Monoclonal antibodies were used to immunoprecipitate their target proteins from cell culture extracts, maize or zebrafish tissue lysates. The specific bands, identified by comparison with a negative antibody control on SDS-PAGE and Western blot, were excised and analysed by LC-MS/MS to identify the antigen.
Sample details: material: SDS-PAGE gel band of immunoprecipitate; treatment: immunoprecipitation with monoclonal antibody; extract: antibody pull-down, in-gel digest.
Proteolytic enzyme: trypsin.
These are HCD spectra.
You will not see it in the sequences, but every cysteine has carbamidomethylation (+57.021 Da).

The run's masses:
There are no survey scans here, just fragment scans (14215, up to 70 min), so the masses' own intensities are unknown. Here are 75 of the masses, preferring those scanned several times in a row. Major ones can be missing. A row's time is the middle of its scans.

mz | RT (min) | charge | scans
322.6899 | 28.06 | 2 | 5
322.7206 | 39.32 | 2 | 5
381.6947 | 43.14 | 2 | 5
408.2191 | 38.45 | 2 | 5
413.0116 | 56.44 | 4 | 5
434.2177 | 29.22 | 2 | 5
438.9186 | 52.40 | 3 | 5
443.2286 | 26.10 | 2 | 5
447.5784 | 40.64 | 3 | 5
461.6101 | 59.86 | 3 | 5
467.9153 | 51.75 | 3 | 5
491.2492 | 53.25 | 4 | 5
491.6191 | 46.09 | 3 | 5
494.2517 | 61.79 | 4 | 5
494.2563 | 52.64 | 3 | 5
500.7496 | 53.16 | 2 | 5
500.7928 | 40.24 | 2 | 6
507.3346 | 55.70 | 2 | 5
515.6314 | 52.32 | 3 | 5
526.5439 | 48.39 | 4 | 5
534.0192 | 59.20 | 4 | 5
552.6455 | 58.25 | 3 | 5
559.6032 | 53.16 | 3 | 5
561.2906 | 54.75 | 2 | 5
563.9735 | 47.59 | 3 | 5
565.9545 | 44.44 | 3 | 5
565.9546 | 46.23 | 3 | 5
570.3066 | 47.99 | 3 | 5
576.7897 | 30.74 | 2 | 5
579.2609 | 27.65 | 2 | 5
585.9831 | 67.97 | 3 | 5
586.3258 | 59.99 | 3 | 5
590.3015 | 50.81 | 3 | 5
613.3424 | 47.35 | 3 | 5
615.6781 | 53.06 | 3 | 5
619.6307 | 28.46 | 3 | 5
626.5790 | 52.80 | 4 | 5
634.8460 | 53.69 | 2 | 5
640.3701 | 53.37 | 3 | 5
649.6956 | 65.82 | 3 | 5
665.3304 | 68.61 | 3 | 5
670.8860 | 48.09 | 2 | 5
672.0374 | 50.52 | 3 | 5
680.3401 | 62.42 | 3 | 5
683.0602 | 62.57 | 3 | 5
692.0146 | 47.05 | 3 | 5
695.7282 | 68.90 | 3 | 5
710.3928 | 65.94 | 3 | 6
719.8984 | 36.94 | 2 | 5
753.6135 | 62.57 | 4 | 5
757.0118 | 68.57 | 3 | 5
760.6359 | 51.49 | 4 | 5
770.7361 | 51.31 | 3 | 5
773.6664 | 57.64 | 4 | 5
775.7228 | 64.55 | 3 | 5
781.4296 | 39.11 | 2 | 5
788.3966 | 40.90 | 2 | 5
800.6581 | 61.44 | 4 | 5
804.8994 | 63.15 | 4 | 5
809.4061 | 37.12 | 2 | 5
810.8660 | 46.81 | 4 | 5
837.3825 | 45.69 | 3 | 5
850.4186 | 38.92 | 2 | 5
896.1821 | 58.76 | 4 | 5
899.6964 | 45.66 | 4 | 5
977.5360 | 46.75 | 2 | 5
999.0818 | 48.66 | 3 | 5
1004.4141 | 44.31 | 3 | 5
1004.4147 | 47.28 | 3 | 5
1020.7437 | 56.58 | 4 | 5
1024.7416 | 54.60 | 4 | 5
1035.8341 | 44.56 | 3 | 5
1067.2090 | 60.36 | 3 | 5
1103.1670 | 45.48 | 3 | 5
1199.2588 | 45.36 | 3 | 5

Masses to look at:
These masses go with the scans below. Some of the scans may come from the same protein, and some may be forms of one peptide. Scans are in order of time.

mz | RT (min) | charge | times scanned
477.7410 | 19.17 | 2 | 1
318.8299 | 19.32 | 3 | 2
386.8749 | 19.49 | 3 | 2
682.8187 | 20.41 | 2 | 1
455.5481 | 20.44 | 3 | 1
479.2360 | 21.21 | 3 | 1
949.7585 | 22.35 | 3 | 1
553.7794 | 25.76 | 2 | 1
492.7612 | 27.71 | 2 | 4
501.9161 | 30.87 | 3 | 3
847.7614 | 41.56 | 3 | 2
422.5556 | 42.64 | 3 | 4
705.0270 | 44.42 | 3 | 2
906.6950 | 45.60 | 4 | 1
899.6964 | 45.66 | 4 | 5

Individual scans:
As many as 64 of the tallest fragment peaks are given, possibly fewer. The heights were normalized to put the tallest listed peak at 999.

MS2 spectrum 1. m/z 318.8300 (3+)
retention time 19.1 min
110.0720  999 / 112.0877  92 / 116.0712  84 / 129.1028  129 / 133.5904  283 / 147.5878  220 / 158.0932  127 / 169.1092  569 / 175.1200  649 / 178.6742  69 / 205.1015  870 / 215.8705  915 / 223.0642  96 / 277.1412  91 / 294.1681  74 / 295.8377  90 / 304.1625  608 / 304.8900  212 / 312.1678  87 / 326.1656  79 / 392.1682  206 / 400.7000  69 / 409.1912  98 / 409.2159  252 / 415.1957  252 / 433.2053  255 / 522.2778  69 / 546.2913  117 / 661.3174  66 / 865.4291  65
Proposed peptide: HRDLEER, probability 99%
Protein: SR-related and CTD-associated factor 4 (SCAF4, O95104, Homo sapiens)
Annotation: 110.07: H immonium, 112.09: R-NH3 immonium, 147.59: b2++, 158.09: y1-NH3, 175.12: y1, 205.10: b3++, 277.14: b2-NH3, 294.17: b2, 304.16: y2, 326.17: b5++, 392.17: b3-NH3, 400.70: y6-NH3++, 409.19: b3, 409.22: y6++, 415.20: y3-H2O, 433.21: y3, 522.28: b4, 546.29: y4, 661.32: y5

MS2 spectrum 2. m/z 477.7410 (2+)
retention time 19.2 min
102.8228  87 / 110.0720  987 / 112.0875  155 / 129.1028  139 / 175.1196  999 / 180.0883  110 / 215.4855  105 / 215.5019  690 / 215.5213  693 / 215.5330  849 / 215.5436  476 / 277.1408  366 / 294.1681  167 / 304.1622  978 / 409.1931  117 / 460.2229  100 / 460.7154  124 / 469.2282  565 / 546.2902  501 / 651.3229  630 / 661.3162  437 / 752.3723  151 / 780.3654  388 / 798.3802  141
Same neutral mass as scan 1, at another charge and at about the same time. Shared peaks include that scan's b2, b3, y1, y2, y4 and y5.
Proposed peptide: HRDLEER, probability 90%
Protein: SR-related and CTD-associated factor 4 (SCAF4, O95104, Homo sapiens)
Annotation: 110.07: H immonium, 112.09: R-NH3 immonium, 175.12: y1, 277.14: b2-NH3, 294.17: b2, 304.16: y2, 409.19: b3, 469.23: prec-NH3++, 546.29: y4, 651.32: b5, 661.32: y5, 752.37: a6, 780.37: b6

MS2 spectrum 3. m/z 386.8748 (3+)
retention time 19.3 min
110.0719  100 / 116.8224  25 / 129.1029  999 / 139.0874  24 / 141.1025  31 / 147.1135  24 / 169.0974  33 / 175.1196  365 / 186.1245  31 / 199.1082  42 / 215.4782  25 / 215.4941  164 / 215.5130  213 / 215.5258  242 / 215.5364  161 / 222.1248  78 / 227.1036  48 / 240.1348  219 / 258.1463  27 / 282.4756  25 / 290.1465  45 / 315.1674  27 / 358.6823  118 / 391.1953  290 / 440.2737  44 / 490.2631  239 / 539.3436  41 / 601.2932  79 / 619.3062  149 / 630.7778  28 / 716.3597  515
Proposed peptide: GKEKPEVTDR, probability 99%
Protein: SR-related and CTD-associated factor 4 (SCAF4, O95104, Homo sapiens)
Annotation: 169.10: b2-NH3, 175.12: y1, 186.12: b2, 199.11: internal-PE-CO, 227.10: internal-PE, 240.13: internal-KE-H2O, 258.15: internal-KE, 290.15: y2, 315.17: b3, 358.68: y6++, 391.20: y3, 490.26: y4, 601.29: y5-H2O, 619.31: y5, 716.36: y6

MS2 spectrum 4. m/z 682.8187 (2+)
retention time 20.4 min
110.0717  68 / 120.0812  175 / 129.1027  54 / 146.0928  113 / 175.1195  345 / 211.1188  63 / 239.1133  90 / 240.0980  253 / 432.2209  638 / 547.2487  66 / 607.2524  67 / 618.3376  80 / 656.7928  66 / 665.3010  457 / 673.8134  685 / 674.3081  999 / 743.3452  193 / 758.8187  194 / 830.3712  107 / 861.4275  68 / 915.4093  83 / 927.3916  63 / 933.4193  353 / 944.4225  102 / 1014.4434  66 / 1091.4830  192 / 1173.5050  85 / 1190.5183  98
Proposed peptide: QQFNSGRDQER, probability 90%
Protein: SR-related and CTD-associated factor 4 (SCAF4, O95104, Homo sapiens)
Annotation: 120.08: F immonium, 175.12: y1, 239.11: b2-H2O, 240.10: b2-NH3, 432.22: y3, 547.25: y4, 673.81: prec-H2O++, 674.31: prec-NH3++, 743.35: y6-NH3, 830.37: y7-NH3, 915.41: b8-H2O, 933.42: b8, 944.42: y8-NH3, 1091.48: y9-NH3, 1173.51: b10-NH3, 1190.52: b10

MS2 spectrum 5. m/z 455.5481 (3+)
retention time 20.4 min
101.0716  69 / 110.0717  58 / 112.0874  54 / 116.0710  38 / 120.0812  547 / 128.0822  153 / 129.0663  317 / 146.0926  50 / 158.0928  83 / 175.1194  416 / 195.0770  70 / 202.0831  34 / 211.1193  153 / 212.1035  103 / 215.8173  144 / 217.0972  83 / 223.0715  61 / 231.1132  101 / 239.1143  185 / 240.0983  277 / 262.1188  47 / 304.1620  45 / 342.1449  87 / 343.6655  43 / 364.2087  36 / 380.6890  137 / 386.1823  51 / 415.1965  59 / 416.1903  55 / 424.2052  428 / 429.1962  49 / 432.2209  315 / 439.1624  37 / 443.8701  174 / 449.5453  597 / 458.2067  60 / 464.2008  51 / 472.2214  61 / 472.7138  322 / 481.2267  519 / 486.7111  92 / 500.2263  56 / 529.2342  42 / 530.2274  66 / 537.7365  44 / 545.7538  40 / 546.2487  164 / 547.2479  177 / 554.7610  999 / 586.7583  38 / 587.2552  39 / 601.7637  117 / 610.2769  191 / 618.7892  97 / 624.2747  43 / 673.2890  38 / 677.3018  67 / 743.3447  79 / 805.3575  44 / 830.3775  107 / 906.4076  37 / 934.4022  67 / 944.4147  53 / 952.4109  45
Same neutral mass as scan 4, at another charge and at about the same time. Shared peaks include that scan's y1, y3 and y4.
Proposed peptide: QQFNSGRDQER, probability 99%
Protein: SR-related and CTD-associated factor 4 (SCAF4, O95104, Homo sapiens)
Annotation: 101.07: a1, 112.09: R-NH3 immonium, 120.08: F immonium, 158.09: y1-NH3, 175.12: y1, 202.08: internal-NS, 239.11: b2-H2O, 240.10: b2-NH3, 262.12: internal-FN, 304.16: y2, 343.67: y5-NH3++, 380.69: y6++, 386.18: b3-H2O, 415.20: y3-NH3, 416.19: internal-SGRD, 424.21: y7++, 432.22: y3, 449.55: prec-H2O+++, 458.21: b8-H2O++, 472.22: y8-H2O++, 472.71: y8-NH3++, 481.23: y8++, 500.23: b4-H2O, 529.23: y4-H2O, 545.75: y9-H2O++, 546.25: y9-NH3++, 547.25: y4, 554.76: y9++, 586.76: b10-H2O++, 587.26: b5-H2O, 610.28: y10-NH3++, 618.79: y10++, 743.34: y6-NH3, 830.38: y7-NH3, 944.41: y8-NH3

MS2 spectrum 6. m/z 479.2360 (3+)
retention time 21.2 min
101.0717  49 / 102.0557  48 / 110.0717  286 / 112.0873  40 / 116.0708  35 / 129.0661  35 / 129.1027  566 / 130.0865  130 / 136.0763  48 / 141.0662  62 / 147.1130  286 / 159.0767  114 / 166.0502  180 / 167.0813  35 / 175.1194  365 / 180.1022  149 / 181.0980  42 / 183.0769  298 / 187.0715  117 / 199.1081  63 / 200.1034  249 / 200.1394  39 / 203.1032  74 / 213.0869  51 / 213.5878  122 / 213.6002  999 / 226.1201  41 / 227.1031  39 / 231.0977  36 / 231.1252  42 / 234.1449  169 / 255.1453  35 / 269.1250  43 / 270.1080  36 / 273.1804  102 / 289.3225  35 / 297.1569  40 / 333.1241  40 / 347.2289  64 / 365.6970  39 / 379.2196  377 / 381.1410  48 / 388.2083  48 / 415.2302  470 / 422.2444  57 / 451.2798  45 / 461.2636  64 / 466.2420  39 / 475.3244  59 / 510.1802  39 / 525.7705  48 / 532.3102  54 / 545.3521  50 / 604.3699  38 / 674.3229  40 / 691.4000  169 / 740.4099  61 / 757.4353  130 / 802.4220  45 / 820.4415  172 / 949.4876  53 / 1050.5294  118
Proposed peptide: AQGETEESEKLSK, probability 99%
Protein: Mediator of RNA polymerase II transcription subunit 1 (MED1, Q15648, Homo sapiens)
Annotation: 101.07: Q immonium, 102.06: E immonium, 129.10: y1-H2O, 130.09: y1-NH3, 147.11: y1, 183.08: b2-NH3, 200.10: b2, 234.14: y2, 347.23: y3, 466.24: y8-H2O++, 475.32: y4, 525.77: y9++, 604.37: y5, 674.32: y12-NH3++, 691.40: y6, 820.44: y7, 949.49: y8, 1050.53: y9

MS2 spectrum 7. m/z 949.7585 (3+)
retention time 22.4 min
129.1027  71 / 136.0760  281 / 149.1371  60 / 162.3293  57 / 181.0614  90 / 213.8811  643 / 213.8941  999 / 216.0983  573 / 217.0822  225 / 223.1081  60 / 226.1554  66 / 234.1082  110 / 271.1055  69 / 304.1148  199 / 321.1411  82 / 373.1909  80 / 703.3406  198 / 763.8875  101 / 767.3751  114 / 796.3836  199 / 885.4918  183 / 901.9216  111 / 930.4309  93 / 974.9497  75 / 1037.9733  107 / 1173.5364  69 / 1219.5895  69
Proposed peptide: M(+15.99)PKPKPPPNSEGEQGPN(+0.98)GSQNSSYSQS at M+1, probability 80%; or M(+15.99)PKPKPPPNSEGEQ(+0.98)GPNGSQNSSYSQS at M+1, probability 5%
Protein: Cyclin-C (CCNC, P24863, Homo sapiens)
Annotation, assuming the first: 136.08: Y immonium, 216.10: y2-H2O, 217.08: y2-NH3, 226.16: internal-PK, 234.11: y2, 304.11: y3-NH3, 321.14: y3, 373.19: b3, 703.34: b13++, 767.38: b14++, 901.92: b17++, 930.43: b18++, 1037.97: b20++

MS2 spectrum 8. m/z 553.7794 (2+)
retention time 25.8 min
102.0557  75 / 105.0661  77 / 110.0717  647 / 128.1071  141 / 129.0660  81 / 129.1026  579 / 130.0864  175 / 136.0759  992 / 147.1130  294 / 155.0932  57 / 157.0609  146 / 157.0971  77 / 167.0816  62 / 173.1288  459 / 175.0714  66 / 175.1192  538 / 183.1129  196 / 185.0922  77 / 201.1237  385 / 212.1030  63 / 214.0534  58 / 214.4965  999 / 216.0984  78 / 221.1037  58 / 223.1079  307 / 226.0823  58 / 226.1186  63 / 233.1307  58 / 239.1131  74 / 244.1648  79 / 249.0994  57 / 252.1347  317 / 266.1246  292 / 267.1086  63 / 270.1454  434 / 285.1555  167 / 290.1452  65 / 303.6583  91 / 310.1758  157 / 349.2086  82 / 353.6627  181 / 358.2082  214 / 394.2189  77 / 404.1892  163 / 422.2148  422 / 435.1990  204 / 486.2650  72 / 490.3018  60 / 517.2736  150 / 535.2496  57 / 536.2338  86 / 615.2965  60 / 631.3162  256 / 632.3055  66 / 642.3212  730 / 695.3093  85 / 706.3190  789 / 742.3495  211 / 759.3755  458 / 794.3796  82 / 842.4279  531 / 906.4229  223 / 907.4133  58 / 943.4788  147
Proposed peptide: VTSLPAM(+15.99)TDR, probability 65%
Protein: Mediator of RNA polymerase II transcription subunit 1 (MED1, Q15648, Homo sapiens), if the peptide is right
Annotation: 173.13: a2, 175.12: y1, 183.11: b2-H2O, 201.12: b2, 270.15: b3-H2O, 290.15: y2, 353.66: y6++, 642.32: y6-CH4SO, 706.32: y6, 943.48: y9-CH4SO

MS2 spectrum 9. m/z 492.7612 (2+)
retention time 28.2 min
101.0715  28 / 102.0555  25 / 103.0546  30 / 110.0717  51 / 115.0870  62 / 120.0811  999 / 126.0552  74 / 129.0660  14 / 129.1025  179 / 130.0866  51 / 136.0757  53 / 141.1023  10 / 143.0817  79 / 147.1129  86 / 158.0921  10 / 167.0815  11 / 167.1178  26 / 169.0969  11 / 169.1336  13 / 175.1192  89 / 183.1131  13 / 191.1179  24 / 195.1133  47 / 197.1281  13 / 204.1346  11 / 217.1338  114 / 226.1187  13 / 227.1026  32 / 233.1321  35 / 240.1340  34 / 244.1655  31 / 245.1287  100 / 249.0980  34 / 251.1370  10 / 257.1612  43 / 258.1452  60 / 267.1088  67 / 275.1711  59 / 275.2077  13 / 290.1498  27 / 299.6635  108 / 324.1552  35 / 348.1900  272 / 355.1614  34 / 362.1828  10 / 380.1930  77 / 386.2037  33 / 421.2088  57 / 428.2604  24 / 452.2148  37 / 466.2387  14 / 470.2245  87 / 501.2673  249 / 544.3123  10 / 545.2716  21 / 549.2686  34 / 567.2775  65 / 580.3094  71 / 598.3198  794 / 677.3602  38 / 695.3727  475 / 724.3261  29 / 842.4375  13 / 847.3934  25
Proposed peptide: AAFPPPEQK, probability 99%
Protein: SR-related and CTD-associated factor 4 (SCAF4, O95104, Homo sapiens)
Annotation: 101.07: Q immonium, 102.06: E immonium, 115.09: a2, 120.08: F immonium, 129.10: y1-H2O, 130.09: y1-NH3, 143.08: b2, 147.11: y1, 167.12: internal-PP-CO, 195.11: internal-PP, 217.13: internal-FP-CO, 227.10: internal-PE, 245.13: internal-FP, 251.14: y4++, 257.16: y2-H2O, 258.15: y2-NH3, 275.17: y2, 290.15: b3, 299.66: y5++, 324.16: internal-PPE, 348.19: y6++, 355.16: internal-PEQ, 386.20: y3-H2O, 421.21: internal-PPPE, 452.21: internal-PPEQ, 501.27: y4, 549.27: internal-PPPEQ, 580.31: y5-H2O, 598.32: y5, 677.36: y6-H2O, 695.37: y6, 842.44: y7

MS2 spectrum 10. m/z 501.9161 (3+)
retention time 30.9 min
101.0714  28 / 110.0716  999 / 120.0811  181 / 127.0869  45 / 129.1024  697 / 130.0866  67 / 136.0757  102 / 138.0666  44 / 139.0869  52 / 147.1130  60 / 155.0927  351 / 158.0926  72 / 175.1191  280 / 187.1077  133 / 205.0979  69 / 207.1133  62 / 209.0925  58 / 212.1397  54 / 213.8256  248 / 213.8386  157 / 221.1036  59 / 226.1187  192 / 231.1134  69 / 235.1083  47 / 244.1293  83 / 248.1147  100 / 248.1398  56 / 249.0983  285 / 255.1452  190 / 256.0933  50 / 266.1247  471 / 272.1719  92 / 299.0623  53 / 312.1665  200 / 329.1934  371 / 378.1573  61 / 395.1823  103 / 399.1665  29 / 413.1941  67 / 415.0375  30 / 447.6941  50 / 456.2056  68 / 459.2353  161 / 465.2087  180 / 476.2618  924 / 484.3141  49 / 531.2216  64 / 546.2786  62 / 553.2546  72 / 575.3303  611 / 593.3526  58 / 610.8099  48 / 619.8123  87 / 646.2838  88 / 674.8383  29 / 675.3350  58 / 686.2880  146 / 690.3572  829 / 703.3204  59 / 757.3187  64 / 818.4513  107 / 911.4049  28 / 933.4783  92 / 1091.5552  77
Proposed peptide: HQFGTDKDVFGPR, probability 99%
Protein: SR-related and CTD-associated factor 4 (SCAF4, O95104, Homo sapiens)
Annotation: 101.07: Q immonium, 110.07: H immonium, 120.08: F immonium, 158.09: y1-NH3, 175.12: y1, 205.10: internal-FG, 244.13: internal-DK, 248.11: b2-H2O, 249.10: b2-NH3, 255.15: y2-NH3, 266.12: b2, 272.17: y2, 312.17: y3-NH3, 329.19: y3, 395.18: b3-H2O, 413.19: b3, 456.21: b8-H2O++, 459.24: y4-NH3, 465.21: b8++, 476.26: y4, 546.28: y10++, 553.25: b5-H2O, 575.33: y5, 610.81: y11-H2O++, 619.81: y11++, 674.84: y12-H2O++, 675.34: y12-NH3++, 686.29: b6, 690.36: y6, 818.45: y7, 911.40: b8-H2O, 933.48: y8, 1091.56: y10

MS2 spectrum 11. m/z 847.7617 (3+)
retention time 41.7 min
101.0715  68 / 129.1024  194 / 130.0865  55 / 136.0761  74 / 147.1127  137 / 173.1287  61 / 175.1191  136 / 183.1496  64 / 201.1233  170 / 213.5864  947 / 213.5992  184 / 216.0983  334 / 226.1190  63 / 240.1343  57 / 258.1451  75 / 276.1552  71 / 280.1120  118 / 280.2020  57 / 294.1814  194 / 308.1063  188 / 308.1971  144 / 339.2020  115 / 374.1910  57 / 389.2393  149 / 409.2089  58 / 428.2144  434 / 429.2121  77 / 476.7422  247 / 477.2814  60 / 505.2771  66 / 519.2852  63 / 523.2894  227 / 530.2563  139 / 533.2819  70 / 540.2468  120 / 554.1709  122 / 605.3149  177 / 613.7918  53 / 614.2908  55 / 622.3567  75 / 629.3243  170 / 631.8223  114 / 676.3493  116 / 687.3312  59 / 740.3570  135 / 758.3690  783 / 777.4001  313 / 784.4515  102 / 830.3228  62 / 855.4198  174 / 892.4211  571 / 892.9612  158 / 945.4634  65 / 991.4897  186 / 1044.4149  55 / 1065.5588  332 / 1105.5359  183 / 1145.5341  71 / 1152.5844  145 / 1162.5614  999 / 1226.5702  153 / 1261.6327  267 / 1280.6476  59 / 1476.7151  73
Proposed peptide: AGGN(+0.98)KTVEPPISQVGNVDTASELEK, probability 90%
Protein: SR-related and CTD-associated factor 4 (SCAF4, O95104, Homo sapiens)
Annotation: 101.07: a2, 129.10: y1-H2O, 130.09: y1-NH3, 147.11: y1, 173.13: internal-TV-CO, 201.12: internal-TV, 216.10: internal-SQ, 258.15: y2-H2O, 276.16: y2, 308.20: internal-PPI, 389.24: y3, 428.21: b9++, 429.21: b5, 476.74: b10++, 523.29: internal-PPISQ, 530.26: b6, 533.28: b11++, 605.31: y5, 622.36: internal-PPISQV, 629.32: b7, 631.82: b13-H2O++, 676.35: y6, 740.36: b8-H2O, 758.37: b8, 777.40: y7, 855.42: b9, 892.42: y8, 991.49: y9, 1065.56: b11, 1105.54: y10, 1145.53: y11-NH3, 1152.58: b12, 1162.56: y11, 1261.63: y12, 1280.65: b13, 1476.72: y14

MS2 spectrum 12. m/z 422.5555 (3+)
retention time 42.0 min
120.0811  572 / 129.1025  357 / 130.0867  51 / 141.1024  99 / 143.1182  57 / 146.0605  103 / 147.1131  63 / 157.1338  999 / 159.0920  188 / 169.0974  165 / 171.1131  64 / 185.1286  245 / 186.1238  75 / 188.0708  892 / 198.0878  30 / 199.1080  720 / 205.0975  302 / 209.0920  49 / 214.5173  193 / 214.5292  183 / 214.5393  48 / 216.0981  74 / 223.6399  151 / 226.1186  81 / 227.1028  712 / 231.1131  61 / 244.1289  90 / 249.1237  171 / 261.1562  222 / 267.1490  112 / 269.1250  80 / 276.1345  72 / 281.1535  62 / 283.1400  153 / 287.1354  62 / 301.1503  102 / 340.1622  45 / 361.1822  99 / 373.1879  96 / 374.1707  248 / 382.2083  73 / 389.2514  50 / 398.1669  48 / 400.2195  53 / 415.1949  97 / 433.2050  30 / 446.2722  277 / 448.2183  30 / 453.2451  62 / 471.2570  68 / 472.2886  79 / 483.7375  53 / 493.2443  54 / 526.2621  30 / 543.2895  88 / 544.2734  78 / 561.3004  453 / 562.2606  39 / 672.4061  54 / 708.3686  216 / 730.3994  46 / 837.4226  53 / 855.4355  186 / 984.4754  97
Proposed peptide: IAPELYPYGSR, probability 65%
Protein: Glucose-6-phosphate 1-dehydrogenase (ZEAMMB73_Zm00001d025015, A0A1D6J424, Zea mays), if the peptide is right
Annotation: 157.13: a2, 185.13: b2, 361.18: y9+++, 483.74: y8-H2O++, 562.26: y5-NH3, 837.42: y7-H2O, 855.44: y7, 984.48: y8

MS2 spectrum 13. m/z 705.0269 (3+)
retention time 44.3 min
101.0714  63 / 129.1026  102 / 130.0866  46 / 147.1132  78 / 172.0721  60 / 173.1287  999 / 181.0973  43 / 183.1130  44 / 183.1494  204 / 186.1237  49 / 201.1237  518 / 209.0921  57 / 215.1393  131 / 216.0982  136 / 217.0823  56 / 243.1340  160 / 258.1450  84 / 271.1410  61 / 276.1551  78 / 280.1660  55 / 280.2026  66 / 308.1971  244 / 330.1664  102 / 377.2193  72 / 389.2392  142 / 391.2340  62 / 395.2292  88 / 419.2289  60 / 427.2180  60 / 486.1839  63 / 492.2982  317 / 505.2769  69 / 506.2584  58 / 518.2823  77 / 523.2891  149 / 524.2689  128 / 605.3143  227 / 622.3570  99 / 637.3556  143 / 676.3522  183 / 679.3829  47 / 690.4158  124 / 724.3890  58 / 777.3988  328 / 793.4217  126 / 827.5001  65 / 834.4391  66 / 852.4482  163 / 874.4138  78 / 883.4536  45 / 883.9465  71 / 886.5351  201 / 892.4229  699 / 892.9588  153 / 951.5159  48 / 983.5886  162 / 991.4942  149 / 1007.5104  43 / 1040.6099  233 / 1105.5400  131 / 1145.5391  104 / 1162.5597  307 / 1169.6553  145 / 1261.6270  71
Relative to scan 11, the neutral mass is about 428.20 Da lighter. The peaks in common include that scan's y5, y6, y7, y8, y9, y10, y11 and y12. Shifted by that mass: that scan's b7 to 201.12 (b2 here), b8 to 330.17 (b3 here), b9 to 427.22 (b4 here), b11 to 637.36 (b6 here), b12 to 724.39 (b7 here).
Proposed peptide: TVEPPISQVGNVDTASELEK, probability 99%
Protein: SR-related and CTD-associated factor 4 (SCAF4, O95104, Homo sapiens)
Annotation: 101.07: Q immonium, 129.10: y1-H2O, 130.09: y1-NH3, 147.11: y1, 172.07: internal-GN, 173.13: a2, 183.11: b2-H2O, 201.12: b2, 215.14: internal-EL-CO, 216.10: internal-SQ, 217.08: internal-DT, 243.13: internal-EL, 258.15: y2-H2O, 271.14: internal-VGN, 276.16: y2, 308.20: internal-PPI, 330.17: b3, 389.24: y3, 395.23: internal-PPIS, 427.22: b4, 506.26: b5-H2O, 518.28: y4, 523.29: internal-PPISQ, 524.27: b5, 605.31: y5, 622.36: internal-PPISQV, 637.36: b6, 676.35: y6, 724.39: b7, 777.40: y7, 834.44: b8-H2O, 852.45: b8, 874.41: y8-H2O, 883.45: y17-H2O++, 883.95: y17-NH3++, 892.42: y8, 951.52: b9, 991.49: y9, 1105.54: y10, 1145.54: y11-NH3, 1162.56: y11, 1261.63: y12

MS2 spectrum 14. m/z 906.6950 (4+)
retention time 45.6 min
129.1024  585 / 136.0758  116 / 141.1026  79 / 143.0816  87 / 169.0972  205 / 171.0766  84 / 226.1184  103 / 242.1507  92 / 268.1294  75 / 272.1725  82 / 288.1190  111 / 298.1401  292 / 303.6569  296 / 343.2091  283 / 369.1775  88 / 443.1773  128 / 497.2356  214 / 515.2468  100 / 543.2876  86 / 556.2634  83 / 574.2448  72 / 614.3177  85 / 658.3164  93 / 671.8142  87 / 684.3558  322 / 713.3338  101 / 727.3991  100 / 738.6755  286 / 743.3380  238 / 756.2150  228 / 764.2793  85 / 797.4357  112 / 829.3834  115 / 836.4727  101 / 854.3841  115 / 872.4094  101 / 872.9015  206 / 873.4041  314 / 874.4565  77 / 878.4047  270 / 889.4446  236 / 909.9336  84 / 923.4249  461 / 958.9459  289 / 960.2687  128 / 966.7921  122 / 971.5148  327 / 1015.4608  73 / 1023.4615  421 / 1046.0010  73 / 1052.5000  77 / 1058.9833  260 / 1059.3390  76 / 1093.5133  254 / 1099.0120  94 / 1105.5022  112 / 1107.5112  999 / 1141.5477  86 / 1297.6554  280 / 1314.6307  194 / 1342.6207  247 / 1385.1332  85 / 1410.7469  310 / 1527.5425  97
Proposed peptide: GVSEAAVLKPSEELPAEATSSVEPEKDSGS(+27.99)AAEAPR, probability 20%; or GVSEAAVLKPSEELPAEATSSVEPEKDS(+27.99)GSAAEAPR, probability 20%
Positional isomers that this scan does not fully resolve.
Protein: SR-related and CTD-associated factor 4 (SCAF4, O95104, Homo sapiens), if the peptide is right
Annotation, assuming the first: 129.10: a2, 141.10: internal-PA-CO, 143.08: internal-AA, 169.10: internal-PA, 226.12: b3-H2O, 242.15: internal-AAV, 272.17: y2, 288.12: internal-SEA, 298.14: internal-PAE, 343.21: y3, 369.18: internal-PAEA, 443.18: internal-PSEE, 497.24: b6-H2O, 515.25: b6, 543.29: y5, 556.26: internal-PSEEL, 614.32: b7, 671.81: y13++, 727.40: b8, 738.68: y22+++, 829.38: y16++, 872.90: y17++, 873.40: y9, 923.42: y18++, 958.95: y19++, 1023.46: y20++, 1058.98: y21++, 1107.51: y22++, 1297.66: b13, 1342.62: y13, 1385.13: y27++, 1410.75: b14

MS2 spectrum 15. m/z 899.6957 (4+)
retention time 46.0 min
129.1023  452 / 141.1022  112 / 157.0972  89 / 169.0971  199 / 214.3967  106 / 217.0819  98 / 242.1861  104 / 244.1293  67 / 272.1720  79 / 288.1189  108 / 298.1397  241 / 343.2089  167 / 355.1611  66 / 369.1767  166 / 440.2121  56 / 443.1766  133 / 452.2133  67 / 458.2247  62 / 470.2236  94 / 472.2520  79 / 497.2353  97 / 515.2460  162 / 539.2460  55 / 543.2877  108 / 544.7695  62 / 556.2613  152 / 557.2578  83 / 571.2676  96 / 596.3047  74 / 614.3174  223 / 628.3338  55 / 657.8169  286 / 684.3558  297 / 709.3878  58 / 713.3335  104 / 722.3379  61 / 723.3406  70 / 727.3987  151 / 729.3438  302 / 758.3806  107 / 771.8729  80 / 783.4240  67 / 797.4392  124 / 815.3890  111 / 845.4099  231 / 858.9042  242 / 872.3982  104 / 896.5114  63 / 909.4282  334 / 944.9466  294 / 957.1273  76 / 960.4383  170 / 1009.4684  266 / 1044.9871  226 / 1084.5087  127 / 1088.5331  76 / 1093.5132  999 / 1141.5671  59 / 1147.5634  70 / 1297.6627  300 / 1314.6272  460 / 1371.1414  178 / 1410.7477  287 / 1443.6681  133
Proposed peptide: GVSEAAVLKPSEELPAEATSSVEPEKDSGSAAEAPR, probability 99%
Protein: SR-related and CTD-associated factor 4 (SCAF4, O95104, Homo sapiens)
Annotation: 129.10: a2, 141.10: internal-PA-CO, 157.10: b2, 169.10: internal-PA, 217.08: internal-SE, 242.19: internal-LK, 244.13: b3, 272.17: y2, 288.12: internal-SEA, 298.14: internal-PAE, 343.21: y3, 355.16: b4-H2O, 369.18: internal-PAEA, 443.18: internal-PSEE, 470.22: internal-PEKD, 472.25: y4, 497.24: b6-H2O, 515.25: b6, 543.29: y5, 544.77: y11++, 556.26: internal-PSEEL, 557.26: internal-PEKDS, 596.30: b7-H2O, 614.32: b7, 657.82: y13++, 709.39: b8-H2O, 713.33: y14-H2O++, 722.34: y14++, 727.40: b8, 729.34: y22+++, 758.38: y8, 771.87: y15++, 815.39: y16++, 845.41: y9, 858.90: y17++, 909.43: y18++, 944.95: y19++, 957.13: y28+++, 960.44: y10, 1009.47: y20++, 1044.99: y21++, 1084.51: y22-H2O++, 1088.53: y11, 1093.51: y22++, 1141.57: b23++, 1297.66: b13, 1314.63: y13, 1371.14: y27++, 1410.75: b14, 1443.67: y14

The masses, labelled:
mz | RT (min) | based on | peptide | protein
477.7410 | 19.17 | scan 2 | HRDLEER | SCAF4
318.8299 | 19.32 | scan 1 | HRDLEER | SCAF4
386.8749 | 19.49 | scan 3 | GKEKPEVTDR | SCAF4
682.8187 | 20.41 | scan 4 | QQFNSGRDQER | SCAF4
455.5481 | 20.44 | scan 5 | QQFNSGRDQER | SCAF4
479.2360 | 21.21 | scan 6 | AQGETEESEKLSK | MED1
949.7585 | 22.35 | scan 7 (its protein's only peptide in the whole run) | M(+15.99)PKPKPPPNSEGEQGPN(+0.98)GSQNSSYSQS at M+1 (uncertain) | CCNC (rests on one peptide)
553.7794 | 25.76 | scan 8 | VTSLPAM(+15.99)TDR (uncertain) | MED1, if the peptide is right
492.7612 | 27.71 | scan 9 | AAFPPPEQK | SCAF4
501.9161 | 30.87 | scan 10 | HQFGTDKDVFGPR | SCAF4
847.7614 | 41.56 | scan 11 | AGGN(+0.98)KTVEPPISQVGNVDTASELEK | SCAF4
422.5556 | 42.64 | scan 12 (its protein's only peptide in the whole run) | IAPELYPYGSR (uncertain) | Glucose-6-phosphate 1-dehydrogenase (A0A1D6J424), if the peptide is right (rests on one peptide)
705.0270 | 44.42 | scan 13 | TVEPPISQVGNVDTASELEK | SCAF4
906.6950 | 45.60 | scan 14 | GVSEAAVLKPSEELPAEATSSVEPEKDSGS(+27.99)AAEAPR (only a guess) | SCAF4, if the peptide is right
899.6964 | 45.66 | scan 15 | GVSEAAVLKPSEELPAEATSSVEPEKDSGSAAEAPR | SCAF4

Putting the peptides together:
- Scans 1, 2, 3, 4, 5, 9, 10, 11, 13 and 15: 8 peptides of SR-related and CTD-associated factor 4 (SCAF4, O95104, Homo sapiens). These scans cover residues 75-87, 246-254, 989-999, 1043-1049 and 1077-1147 of its 1147 residues. Scan 14 may belong here too.